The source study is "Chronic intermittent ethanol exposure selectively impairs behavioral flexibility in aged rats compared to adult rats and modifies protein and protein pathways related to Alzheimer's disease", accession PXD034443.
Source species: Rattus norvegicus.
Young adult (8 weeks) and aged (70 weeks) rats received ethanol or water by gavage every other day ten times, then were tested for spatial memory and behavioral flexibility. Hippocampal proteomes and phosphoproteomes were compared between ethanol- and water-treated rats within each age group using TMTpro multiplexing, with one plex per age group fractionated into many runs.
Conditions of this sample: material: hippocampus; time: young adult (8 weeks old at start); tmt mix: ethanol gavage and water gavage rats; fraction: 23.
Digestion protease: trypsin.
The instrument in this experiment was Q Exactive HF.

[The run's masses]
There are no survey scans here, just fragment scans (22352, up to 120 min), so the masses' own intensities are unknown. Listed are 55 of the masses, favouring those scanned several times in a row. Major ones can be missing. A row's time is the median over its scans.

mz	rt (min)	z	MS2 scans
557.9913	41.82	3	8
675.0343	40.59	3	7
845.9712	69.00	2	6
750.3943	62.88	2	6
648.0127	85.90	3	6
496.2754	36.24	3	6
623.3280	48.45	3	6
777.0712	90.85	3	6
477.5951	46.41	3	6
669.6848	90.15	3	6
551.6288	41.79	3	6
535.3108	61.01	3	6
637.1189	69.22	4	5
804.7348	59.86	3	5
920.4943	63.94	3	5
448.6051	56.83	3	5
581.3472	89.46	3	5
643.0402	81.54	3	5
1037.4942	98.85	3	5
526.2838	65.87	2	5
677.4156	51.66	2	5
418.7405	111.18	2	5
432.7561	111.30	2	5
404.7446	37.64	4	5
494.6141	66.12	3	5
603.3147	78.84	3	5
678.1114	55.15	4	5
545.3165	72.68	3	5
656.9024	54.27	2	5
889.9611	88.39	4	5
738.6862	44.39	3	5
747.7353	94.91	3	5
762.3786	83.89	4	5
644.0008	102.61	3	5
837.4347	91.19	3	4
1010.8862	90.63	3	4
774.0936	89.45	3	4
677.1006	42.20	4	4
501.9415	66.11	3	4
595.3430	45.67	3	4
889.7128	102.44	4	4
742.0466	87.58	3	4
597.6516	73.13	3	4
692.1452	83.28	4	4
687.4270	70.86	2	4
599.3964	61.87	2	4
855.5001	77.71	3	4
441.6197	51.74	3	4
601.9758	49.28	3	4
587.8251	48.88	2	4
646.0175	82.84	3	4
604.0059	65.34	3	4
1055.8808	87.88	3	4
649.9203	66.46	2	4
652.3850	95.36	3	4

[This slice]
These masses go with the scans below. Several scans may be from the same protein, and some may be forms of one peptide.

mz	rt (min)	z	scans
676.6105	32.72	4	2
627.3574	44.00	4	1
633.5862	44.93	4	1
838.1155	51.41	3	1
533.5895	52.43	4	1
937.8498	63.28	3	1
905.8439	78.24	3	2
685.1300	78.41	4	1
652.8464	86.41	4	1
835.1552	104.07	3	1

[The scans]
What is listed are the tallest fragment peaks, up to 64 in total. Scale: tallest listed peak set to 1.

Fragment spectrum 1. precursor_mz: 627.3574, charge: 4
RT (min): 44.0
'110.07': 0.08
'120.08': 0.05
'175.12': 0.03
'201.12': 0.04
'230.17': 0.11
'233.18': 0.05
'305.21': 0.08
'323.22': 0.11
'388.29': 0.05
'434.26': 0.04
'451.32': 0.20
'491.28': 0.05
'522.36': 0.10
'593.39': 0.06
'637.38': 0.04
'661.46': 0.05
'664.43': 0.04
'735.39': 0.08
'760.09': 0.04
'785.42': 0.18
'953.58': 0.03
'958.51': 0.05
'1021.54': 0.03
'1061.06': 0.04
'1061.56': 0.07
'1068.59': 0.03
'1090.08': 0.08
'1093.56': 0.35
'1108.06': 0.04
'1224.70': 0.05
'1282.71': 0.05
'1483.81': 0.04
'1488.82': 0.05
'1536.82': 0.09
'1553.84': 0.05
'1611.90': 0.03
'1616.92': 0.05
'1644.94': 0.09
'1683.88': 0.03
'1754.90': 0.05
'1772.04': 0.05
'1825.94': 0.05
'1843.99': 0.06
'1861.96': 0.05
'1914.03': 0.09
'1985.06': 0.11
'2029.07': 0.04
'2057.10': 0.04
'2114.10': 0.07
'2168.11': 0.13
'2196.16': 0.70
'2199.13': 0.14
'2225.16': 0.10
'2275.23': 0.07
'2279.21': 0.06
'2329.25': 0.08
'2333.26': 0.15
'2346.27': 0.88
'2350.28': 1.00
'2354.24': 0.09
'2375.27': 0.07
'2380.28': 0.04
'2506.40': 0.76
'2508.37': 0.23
Marked peaks: 451.32 [y1]; 522.36 [y2]; 593.39 [y3]; 664.43 [y4]; 953.58 [y7]; 1224.70 [y9]; 1772.04 [y11]; 434.26 [b1]; 735.39 [b4]; 1282.71 [b6]; 1553.84 [b8]; 1914.03 [b12]; 1985.06 [b13]; 1536.82 [b8-NH3]; 1683.88 [b9-NH3]; 2506.40 [precursor]; 120.08 [imm F]; 305.21 [whole tag]
Peptide: [TMTpro]-EVSDK[TMTpro]DRDFAAAAAK[TMTpro] (0.99)

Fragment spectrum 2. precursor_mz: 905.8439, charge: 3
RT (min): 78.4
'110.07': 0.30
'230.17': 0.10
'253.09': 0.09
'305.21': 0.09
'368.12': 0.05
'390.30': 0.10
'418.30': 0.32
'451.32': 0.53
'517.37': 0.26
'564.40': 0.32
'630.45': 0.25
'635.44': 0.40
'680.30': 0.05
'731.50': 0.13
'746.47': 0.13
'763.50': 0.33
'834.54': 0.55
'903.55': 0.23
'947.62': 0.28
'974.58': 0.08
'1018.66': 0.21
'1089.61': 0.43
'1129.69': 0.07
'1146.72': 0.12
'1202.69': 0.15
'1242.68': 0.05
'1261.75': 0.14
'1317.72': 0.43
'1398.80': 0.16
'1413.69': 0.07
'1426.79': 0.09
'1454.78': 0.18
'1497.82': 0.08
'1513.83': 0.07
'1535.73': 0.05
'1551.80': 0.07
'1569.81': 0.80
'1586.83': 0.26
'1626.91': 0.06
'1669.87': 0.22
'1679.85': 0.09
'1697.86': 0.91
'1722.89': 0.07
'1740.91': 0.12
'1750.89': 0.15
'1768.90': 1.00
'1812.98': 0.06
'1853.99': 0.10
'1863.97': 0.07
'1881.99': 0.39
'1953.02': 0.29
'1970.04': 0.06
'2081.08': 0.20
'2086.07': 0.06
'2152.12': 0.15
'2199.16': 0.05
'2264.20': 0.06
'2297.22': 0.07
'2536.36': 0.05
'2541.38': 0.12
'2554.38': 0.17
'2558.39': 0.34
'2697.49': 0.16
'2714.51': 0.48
Marked peaks: 451.32 [y1]; 564.40 [y2]; 635.44 [y3]; 763.50 [y4]; 834.54 [y5]; 947.62 [y6]; 1018.66 [y7]; 1146.72 [y8]; 1261.75 [y9]; 1398.80 [y10]; 1513.83 [y11]; 1626.91 [y12]; 1812.98 [y14]; 2086.07 [y17]; 2199.16 [y18]; 418.30 [b1]; 517.37 [b2]; 630.45 [b3]; 731.50 [b4]; 903.55 [b6]; 974.58 [b7]; 1089.61 [b8]; 1202.69 [b9]; 1317.72 [b10]; 1454.78 [b11]; 1569.81 [b12]; 1697.86 [b13]; 1768.90 [b14]; 1881.99 [b15]; 1953.02 [b16]; 2081.08 [b17]; 2152.12 [b18]; 746.47 [y4-NH3]; 1129.69 [y8-NH3]; 1551.80 [b12-H2O]; 1679.85 [b13-H2O]; 1750.89 [b14-H2O]; 1863.97 [b15-H2O]; 390.30 [a1]; 1426.79 [a11]; 1669.87 [a13]; 1740.91 [a14]; 1853.99 [a15]; 253.09 [int. DH]; 368.12 [int. DHD]; 110.07 [imm H]; 305.21 [whole tag]
Peptide: [TMTpro]-IVITGDADIDHDQALAQAIK[TMTpro] (0.99)

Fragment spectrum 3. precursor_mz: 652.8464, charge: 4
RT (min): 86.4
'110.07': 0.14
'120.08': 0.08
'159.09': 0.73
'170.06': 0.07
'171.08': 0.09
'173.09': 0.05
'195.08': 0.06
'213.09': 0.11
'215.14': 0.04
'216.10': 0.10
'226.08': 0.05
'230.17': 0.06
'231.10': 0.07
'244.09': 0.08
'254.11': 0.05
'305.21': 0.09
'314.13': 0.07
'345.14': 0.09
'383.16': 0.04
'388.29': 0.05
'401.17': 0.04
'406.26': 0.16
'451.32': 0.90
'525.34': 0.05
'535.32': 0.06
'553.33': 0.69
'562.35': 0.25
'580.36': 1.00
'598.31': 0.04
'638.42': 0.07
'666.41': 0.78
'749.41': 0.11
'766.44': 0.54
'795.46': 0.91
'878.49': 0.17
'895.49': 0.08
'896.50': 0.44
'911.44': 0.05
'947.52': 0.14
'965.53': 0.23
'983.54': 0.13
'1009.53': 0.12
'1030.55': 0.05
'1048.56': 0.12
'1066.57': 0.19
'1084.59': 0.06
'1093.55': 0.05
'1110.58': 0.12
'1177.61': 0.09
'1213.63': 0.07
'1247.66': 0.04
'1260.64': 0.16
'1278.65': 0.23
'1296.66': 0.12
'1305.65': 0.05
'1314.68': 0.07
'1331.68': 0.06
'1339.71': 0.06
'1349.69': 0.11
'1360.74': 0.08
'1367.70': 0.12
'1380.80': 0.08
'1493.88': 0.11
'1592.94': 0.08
Marked peaks: 451.32 [y1]; 580.36 [y2]; 766.44 [y3]; 895.49 [y4]; 1009.53 [y5]; 1110.58 [y6]; 406.26 [b1]; 553.33 [b2]; 666.41 [b3]; 795.46 [b4]; 896.50 [b5]; 983.54 [b6]; 1084.59 [b7]; 1213.63 [b8]; 1314.68 [b9]; 562.35 [y2-H2O]; 749.41 [y3-NH3]; 1093.55 [y6-NH3]; 535.32 [b2-H2O]; 878.49 [b5-H2O]; 965.53 [b6-H2O]; 1066.57 [b7-H2O]; 1296.66 [b9-H2O]; 1367.70 [b10-H2O]; 525.34 [a2]; 638.42 [a3]; 173.09 [int. TA]; 213.09 [int. ET-H2O]; 215.14 [int. LT]; 216.10 [int. TN]; 226.08 [int. NE-H2O]; 231.10 [int. ET]; 244.09 [int. NE]; 345.14 [int. TNE]; 120.08 [imm F]; 159.09 [imm W]; 305.21 [whole tag]
Peptide: [TMTpro]-TFLETSTETALTNEWEK[TMTpro] (0.99)

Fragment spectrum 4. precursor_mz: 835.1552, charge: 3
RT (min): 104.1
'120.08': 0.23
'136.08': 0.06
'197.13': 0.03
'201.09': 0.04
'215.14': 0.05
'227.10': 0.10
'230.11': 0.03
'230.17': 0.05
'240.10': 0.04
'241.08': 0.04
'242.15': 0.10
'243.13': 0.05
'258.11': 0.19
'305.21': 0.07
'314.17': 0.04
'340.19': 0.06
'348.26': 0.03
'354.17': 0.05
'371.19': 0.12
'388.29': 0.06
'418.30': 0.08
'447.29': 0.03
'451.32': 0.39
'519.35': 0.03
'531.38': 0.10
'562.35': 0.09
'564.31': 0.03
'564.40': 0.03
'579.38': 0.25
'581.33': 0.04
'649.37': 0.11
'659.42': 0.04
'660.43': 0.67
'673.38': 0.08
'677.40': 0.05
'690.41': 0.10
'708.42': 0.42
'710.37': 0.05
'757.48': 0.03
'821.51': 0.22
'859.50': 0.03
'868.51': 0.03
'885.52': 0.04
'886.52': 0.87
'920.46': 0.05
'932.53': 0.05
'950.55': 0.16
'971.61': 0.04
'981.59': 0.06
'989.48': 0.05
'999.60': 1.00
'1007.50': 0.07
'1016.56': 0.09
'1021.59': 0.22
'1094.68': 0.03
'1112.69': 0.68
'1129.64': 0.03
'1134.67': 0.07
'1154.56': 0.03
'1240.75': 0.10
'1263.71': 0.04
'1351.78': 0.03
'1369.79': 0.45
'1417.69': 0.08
Marked peaks: 451.32 [y1]; 579.38 [y2]; 708.42 [y3]; 821.51 [y4]; 950.55 [y5]; 1021.59 [y6]; 1134.67 [y7]; 1263.71 [y8]; 418.30 [b1]; 531.38 [b2]; 660.43 [b3]; 757.48 [b4]; 886.52 [b5]; 999.60 [b6]; 1112.69 [b7]; 1240.75 [b8]; 1369.79 [b9]; 562.35 [y2-NH3]; 690.41 [y3-H2O]; 932.53 [y5-H2O]; 868.51 [b5-H2O]; 981.59 [b6-H2O]; 1094.68 [b7-H2O]; 1351.78 [b9-H2O]; 971.61 [a6]; 201.09 [int. AE]; 215.14 [int. LE-CO]; 227.10 [int. EP]; 230.11 [int. QE-CO]; 240.10 [int. QE-H2O]; 242.15 [int. LQ]; 243.13 [int. LE]; 258.11 [int. QE]; 314.17 [int. EIA]; 340.19 [int. LEP]; 371.19 [int. LQE]; 581.33 [int. PELLQ]; 710.37 [int. PELLQE]; 305.21 [whole tag]
Peptide: [TMTpro]-LLEPELLQEIAEIEQK[TMTpro] (0.99)

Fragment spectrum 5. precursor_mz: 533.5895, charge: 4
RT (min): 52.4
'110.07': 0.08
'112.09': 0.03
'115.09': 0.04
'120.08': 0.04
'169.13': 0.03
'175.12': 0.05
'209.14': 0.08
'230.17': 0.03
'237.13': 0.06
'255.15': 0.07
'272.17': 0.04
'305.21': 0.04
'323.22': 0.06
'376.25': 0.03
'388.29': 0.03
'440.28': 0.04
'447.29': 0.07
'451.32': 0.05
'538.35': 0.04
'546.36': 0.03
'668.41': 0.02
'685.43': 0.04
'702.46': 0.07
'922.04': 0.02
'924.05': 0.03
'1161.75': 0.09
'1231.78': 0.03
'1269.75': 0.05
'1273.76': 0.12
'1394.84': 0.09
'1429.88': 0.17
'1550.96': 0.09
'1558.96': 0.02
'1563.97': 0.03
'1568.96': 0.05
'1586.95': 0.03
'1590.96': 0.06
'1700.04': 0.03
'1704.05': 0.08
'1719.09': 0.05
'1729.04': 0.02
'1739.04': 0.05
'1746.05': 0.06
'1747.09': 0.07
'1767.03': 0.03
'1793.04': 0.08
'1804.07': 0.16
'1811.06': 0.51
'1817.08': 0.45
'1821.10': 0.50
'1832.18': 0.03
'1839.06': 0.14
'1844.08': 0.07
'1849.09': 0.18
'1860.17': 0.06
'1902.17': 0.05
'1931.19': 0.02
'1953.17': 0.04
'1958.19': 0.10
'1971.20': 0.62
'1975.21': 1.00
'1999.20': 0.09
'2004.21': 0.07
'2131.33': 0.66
Marked peaks: 175.12 [y1]; 272.17 [y2]; 1231.78 [y8]; 1429.88 [y10]; 376.25 [b1]; 447.29 [b2]; 546.36 [b3]; 702.46 [b4]; 1550.96 [b9]; 1747.09 [b11]; 1860.17 [b12]; 255.15 [y2-NH3]; 1568.96 [y11-NH3]; 685.43 [b4-NH3]; 1719.09 [a11]; 1832.18 [a12]; 2131.33 [precursor]; 112.09 [imm R-NH3]; 120.08 [imm F]; 305.21 [whole tag]
Peptide: [TMTpro]-AAVRPTAFK[TMTpro]PVLPR (0.90)

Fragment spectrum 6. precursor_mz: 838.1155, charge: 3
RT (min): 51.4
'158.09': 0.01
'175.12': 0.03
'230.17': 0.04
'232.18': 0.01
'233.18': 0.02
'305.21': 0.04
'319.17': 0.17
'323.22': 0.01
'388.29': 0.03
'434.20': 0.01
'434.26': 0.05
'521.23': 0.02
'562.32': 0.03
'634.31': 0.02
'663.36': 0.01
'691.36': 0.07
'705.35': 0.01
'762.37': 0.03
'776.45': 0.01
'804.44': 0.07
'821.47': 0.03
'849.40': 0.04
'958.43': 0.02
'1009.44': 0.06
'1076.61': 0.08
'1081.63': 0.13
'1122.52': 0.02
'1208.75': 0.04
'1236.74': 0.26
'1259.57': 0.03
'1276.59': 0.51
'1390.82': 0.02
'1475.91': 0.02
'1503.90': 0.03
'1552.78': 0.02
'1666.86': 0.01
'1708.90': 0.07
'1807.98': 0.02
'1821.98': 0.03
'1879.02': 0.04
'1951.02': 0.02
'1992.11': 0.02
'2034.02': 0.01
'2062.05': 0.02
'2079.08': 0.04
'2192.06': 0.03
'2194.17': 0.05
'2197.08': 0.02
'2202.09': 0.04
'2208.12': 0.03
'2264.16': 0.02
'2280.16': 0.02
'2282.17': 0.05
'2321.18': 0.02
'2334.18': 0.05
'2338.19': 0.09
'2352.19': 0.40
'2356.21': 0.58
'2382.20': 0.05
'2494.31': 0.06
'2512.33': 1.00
Marked peaks: 175.12 [y1]; 319.17 [y3]; 434.20 [y4]; 521.23 [y5]; 634.31 [y6]; 705.35 [y7]; 762.37 [y8]; 849.40 [y9]; 1009.44 [y10]; 1122.52 [y11]; 1276.59 [y13]; 1708.90 [y14]; 1821.98 [y15]; 1951.02 [y16]; 2079.08 [y17]; 434.26 [b1]; 562.32 [b2]; 691.36 [b3]; 804.44 [b4]; 1236.74 [b5]; 1390.82 [b7]; 1503.90 [b8]; 1807.98 [b11]; 1879.02 [b12]; 1992.11 [b13]; 2194.17 [b15]; 158.09 [y1-NH3]; 1259.57 [y13-NH3]; 2062.05 [y17-NH3]; 2264.16 [b16-NH3]; 2321.18 [b17-NH3]; 663.36 [a3]; 776.45 [a4]; 1208.75 [a5]; 1475.91 [a8]; 2512.33 [precursor]; 305.21 [whole tag]
Peptide: [TMTpro]-EQELK[TMTpro]PGLC[Carbamidomethyl]SGALSDSGR (0.99)

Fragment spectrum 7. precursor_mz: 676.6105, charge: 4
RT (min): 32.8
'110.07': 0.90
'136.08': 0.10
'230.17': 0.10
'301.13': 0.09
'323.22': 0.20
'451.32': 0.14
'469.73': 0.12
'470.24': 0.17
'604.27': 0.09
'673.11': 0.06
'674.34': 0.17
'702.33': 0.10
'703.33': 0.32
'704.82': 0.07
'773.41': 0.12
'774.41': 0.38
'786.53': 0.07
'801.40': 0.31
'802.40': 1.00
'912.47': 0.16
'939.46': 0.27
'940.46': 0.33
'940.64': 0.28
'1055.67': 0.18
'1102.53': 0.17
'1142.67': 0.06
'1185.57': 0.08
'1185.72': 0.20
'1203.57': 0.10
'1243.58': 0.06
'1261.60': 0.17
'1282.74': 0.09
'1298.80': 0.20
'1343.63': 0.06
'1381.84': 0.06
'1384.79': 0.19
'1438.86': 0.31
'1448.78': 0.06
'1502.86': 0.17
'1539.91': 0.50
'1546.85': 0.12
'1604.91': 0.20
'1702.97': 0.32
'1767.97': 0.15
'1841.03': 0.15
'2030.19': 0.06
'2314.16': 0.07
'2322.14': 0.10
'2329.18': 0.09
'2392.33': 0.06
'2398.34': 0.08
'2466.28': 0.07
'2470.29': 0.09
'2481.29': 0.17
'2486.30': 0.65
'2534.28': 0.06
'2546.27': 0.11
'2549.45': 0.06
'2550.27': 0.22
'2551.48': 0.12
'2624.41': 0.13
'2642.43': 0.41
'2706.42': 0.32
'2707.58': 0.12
Marked peaks: 451.32 [y1]; 940.64 [y3]; 1055.67 [y4]; 702.33 [b6]; 801.40 [b7]; 469.73 [b8++]; 674.34 [a6]; 773.41 [a7]; 110.07 [imm H]; 136.08 [imm Y]
Peptide: RGQTC[Carbamidomethyl]VVHYTGM[Oxidation]LEDGK[TMTpro]K[TMTpro] (0.90)

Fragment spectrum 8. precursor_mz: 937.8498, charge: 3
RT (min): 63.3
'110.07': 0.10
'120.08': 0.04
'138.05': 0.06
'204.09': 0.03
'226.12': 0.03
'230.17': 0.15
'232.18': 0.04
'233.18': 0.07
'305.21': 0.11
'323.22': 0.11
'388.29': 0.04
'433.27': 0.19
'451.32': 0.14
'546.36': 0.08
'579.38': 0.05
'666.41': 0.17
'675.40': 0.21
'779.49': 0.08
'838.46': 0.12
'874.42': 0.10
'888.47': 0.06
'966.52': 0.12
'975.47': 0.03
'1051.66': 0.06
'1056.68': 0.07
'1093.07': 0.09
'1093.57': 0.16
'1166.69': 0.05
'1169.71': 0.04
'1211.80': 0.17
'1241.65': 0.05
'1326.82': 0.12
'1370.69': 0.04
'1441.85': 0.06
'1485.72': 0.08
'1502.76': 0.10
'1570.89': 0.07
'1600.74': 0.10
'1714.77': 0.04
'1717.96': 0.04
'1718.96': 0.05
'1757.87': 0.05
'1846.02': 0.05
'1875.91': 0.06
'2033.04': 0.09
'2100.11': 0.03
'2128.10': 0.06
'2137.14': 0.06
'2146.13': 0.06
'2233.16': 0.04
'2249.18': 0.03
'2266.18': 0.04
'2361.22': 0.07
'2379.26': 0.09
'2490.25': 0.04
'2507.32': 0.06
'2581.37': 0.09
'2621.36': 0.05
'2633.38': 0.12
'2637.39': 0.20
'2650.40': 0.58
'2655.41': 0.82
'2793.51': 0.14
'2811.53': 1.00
Marked peaks: 451.32 [y1]; 579.38 [y2]; 666.41 [y3]; 779.49 [y4]; 1211.80 [y5]; 1326.82 [y6]; 1441.85 [y7]; 1570.89 [y8]; 1717.96 [y9]; 1846.02 [y10]; 2137.14 [y12]; 2266.18 [y13]; 2379.26 [y14]; 433.27 [b1]; 546.36 [b2]; 675.40 [b3]; 838.46 [b4]; 966.52 [b5]; 1241.65 [b7]; 1370.69 [b8]; 1485.72 [b9]; 1600.74 [b10]; 2033.04 [b11]; 2146.13 [b12]; 2233.16 [b13]; 2361.22 [b14]; 2128.10 [b12-H2O]; 2811.53 [precursor]; 120.08 [imm F]; 305.21 [whole tag]; 1718.96 [y9 13C]
Peptide: [TMTpro]-QLEYQQFEDDK[TMTpro]LSQK[TMTpro] (0.99)

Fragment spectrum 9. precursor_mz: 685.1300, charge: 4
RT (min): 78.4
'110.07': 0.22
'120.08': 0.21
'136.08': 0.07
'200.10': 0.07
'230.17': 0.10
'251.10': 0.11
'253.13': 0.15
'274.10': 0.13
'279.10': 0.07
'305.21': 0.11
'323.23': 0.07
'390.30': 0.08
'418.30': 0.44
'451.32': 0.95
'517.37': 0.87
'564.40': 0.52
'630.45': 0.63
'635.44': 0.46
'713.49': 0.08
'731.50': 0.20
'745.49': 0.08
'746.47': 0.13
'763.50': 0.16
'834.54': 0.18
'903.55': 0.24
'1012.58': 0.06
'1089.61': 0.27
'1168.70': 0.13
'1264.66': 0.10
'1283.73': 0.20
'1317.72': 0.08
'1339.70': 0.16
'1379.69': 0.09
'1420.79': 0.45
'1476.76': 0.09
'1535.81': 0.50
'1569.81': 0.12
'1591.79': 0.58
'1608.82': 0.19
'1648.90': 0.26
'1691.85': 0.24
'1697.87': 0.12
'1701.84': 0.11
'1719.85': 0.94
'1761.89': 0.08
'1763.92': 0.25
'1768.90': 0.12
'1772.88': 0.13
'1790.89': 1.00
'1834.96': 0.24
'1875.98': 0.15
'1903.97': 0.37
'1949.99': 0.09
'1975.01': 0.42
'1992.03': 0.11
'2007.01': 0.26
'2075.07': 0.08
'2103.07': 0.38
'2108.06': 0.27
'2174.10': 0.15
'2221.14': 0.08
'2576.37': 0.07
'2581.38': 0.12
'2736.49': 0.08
Against scan 2, this peptide measures about 21.98 Da heavier. Recurring here: scan 2's b6, b8, b10, y1, y2, y3, y4 and y5. Shifted by that mass: scan 2's b12 to 1591.79, b13 to 1719.85, b14 to 1790.89, b15 to 1903.97, b16 to 1975.01.
Marked peaks: 451.32 [y1]; 564.40 [y2]; 635.44 [y3]; 763.50 [y4]; 834.54 [y5]; 1283.73 [y9]; 1420.79 [y10]; 1535.81 [y11]; 1648.90 [y12]; 1763.92 [y13]; 1834.96 [y14]; 1949.99 [y15]; 2007.01 [y16]; 2108.06 [y17]; 2221.14 [y18]; 418.30 [b1]; 517.37 [b2]; 630.45 [b3]; 731.50 [b4]; 903.55 [b6]; 1089.61 [b8]; 1317.72 [b10]; 1591.79 [b12]; 1719.85 [b13]; 1790.89 [b14]; 1903.97 [b15]; 1975.01 [b16]; 2103.07 [b17]; 2174.10 [b18]; 745.49 [y4-H2O]; 746.47 [y4-NH3]; 713.49 [b4-H2O]; 1701.84 [b13-H2O]; 1772.88 [b14-H2O]; 390.30 [a1]; 1691.85 [a13]; 1875.98 [a15]; 2075.07 [a17]; 200.10 [int. QA]; 274.10 [int. TGD]; 110.07 [imm H]; 305.21 [whole tag]
Peptide: [TMTpro]-IVITGDADIDHDQALAQAIK[TMTpro] plus a sodium ion in place of a proton (+21.982 Da), site not determined (0.90)

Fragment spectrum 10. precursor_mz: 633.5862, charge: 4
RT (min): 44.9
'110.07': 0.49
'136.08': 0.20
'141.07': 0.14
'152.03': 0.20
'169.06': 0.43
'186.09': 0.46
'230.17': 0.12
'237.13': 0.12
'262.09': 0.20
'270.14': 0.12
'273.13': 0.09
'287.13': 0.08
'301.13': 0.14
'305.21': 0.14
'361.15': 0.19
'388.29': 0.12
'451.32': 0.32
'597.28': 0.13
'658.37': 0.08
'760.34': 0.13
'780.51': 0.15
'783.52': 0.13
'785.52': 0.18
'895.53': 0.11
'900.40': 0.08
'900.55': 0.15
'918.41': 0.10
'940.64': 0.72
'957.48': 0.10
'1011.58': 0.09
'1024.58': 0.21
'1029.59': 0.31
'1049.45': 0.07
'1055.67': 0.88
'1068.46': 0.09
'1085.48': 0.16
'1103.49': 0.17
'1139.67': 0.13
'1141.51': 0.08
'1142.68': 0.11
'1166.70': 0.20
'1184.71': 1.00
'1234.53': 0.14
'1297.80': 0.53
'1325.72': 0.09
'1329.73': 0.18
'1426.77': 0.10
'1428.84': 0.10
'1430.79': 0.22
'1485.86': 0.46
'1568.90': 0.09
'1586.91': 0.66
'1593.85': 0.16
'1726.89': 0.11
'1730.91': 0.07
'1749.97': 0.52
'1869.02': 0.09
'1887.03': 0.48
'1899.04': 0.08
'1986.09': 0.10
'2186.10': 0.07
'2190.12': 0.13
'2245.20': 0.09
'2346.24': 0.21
Compared with scan 7, the neutral mass is about 172.10 Da lighter. Recurring here: that scan's y1, y3 and y4.
Marked peaks: 451.32 [y1]; 940.64 [y3]; 1055.67 [y4]; 1184.71 [y5]; 1297.80 [y6]; 1428.84 [y7]; 1485.86 [y8]; 1586.91 [y9]; 1749.97 [y10]; 1887.03 [y11]; 1986.09 [y12]; 2245.20 [y14]; 2346.24 [y15]; 186.09 [b2]; 287.13 [b3]; 1103.49 [b10]; 1234.53 [b11]; 1166.70 [y5-H2O]; 1568.90 [y9-H2O]; 1869.02 [y11-H2O]; 169.06 [b2-NH3]; 1085.48 [b10-H2O]; 237.13 [int. VH]; 262.09 [int. TC[Carbamidomethyl]]; 273.13 [int. HY-CO]; 301.13 [int. HY]; 361.15 [int. TC[Carbamidomethyl]V]; 110.07 [imm H]; 136.08 [imm Y]; 305.21 [whole tag]
Peptide: GQTC[Carbamidomethyl]VVHYTGMLEDGK[TMTpro]K[TMTpro] (0.99)

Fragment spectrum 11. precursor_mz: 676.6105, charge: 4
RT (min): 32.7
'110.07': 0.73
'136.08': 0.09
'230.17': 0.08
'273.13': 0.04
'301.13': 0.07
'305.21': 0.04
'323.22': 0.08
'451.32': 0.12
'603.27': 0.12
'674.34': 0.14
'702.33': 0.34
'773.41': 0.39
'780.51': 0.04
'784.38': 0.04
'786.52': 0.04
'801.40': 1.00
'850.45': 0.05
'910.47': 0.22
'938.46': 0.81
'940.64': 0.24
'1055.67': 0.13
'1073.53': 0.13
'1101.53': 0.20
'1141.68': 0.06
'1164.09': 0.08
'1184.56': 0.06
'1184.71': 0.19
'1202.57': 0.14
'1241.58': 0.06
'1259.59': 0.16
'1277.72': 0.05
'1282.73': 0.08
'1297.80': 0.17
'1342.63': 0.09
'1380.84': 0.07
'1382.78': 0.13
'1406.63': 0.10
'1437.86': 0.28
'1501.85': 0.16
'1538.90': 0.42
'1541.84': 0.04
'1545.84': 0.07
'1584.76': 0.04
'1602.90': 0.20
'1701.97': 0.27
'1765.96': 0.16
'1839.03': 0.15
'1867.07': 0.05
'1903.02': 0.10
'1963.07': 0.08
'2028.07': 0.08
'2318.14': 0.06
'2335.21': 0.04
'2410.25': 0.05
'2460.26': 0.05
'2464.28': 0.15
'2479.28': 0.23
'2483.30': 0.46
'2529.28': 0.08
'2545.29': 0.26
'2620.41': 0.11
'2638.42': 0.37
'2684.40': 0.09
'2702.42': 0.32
The same precursor as scan 7 and at about the same time. Shared peaks include scan 7's b6, b7, y1, y3 and y4.
Marked peaks: 451.32 [y1]; 940.64 [y3]; 1055.67 [y4]; 1184.71 [y5]; 1297.80 [y6]; 1501.85 [y8]; 1602.90 [y9]; 1765.96 [y10]; 1903.02 [y11]; 603.27 [b5]; 702.33 [b6]; 801.40 [b7]; 938.46 [b8]; 1101.53 [b9]; 1202.57 [b10]; 1259.59 [b11]; 1406.63 [b12]; 1380.84 [y7-CH4SO]; 1437.86 [y8-CH4SO]; 1538.90 [y9-CH4SO]; 1701.97 [y10-CH4SO]; 1839.03 [y11-CH4SO]; 784.38 [b7-NH3]; 1184.56 [b10-H2O]; 1241.58 [b11-H2O]; 1342.63 [b12-CH4SO]; 1584.76 [b14-CH4SO]; 674.34 [a6]; 773.41 [a7]; 910.47 [a8]; 1073.53 [a9]; 273.13 [int. HY-CO]; 301.13 [int. HY]; 110.07 [imm H]; 136.08 [imm Y]; 305.21 [whole tag]
Peptide: RGQTC[Carbamidomethyl]VVHYTGM[Oxidation]LEDGK[TMTpro]K[TMTpro] (0.99)

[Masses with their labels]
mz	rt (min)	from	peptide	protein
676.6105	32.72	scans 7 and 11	RGQTC[Carbamidomethyl]VVHYTGM[Oxidation]LEDGK[TMTpro]K[TMTpro]	Fkbp1a
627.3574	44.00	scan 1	[TMTpro]-EVSDK[TMTpro]DRDFAAAAAK[TMTpro]	Epb41l3
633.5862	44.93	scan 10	GQTC[Carbamidomethyl]VVHYTGMLEDGK[TMTpro]K[TMTpro]	Fkbp1a
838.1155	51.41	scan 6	[TMTpro]-EQELK[TMTpro]PGLC[Carbamidomethyl]SGALSDSGR	Lzts1
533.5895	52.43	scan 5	[TMTpro]-AAVRPTAFK[TMTpro]PVLPR	Lzts1
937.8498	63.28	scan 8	[TMTpro]-QLEYQQFEDDK[TMTpro]LSQK[TMTpro]	Epb41l3
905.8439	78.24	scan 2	[TMTpro]-IVITGDADIDHDQALAQAIK[TMTpro]	Epb41l3
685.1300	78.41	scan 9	[TMTpro]-IVITGDADIDHDQALAQAIK[TMTpro] with a sodium ion in place of a proton (+21.982 Da); the site is not settled	Epb41l3
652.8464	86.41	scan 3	[TMTpro]-TFLETSTETALTNEWEK[TMTpro]	Epb41l3
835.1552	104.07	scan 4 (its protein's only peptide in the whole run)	[TMTpro]-LLEPELLQEIAEIEQK[TMTpro]	Dtx3l (rests on one peptide)

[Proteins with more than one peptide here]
- Scans 1, 2, 3, 8 and 9: 4 peptides of Erythrocyte membrane protein band 4.1-like 3 (Epb41l3, A6KF70). These scans cover residues 64-93, 757-773 and 1057-1076 of its 1105 residues.
- Scans 5 and 6: 2 peptides of Leucine zipper putative tumor suppressor 1 (Lzts1, Q8CFC9). These scans cover residues 120-133 and 159-176 of its 601 residues.
- Scans 7, 10 and 11: 2 peptides of Peptidyl-prolyl cis-trans isomerase FKBP1A (Fkbp1a, Q62658). These scans cover residues 19-36 of its 108 residues.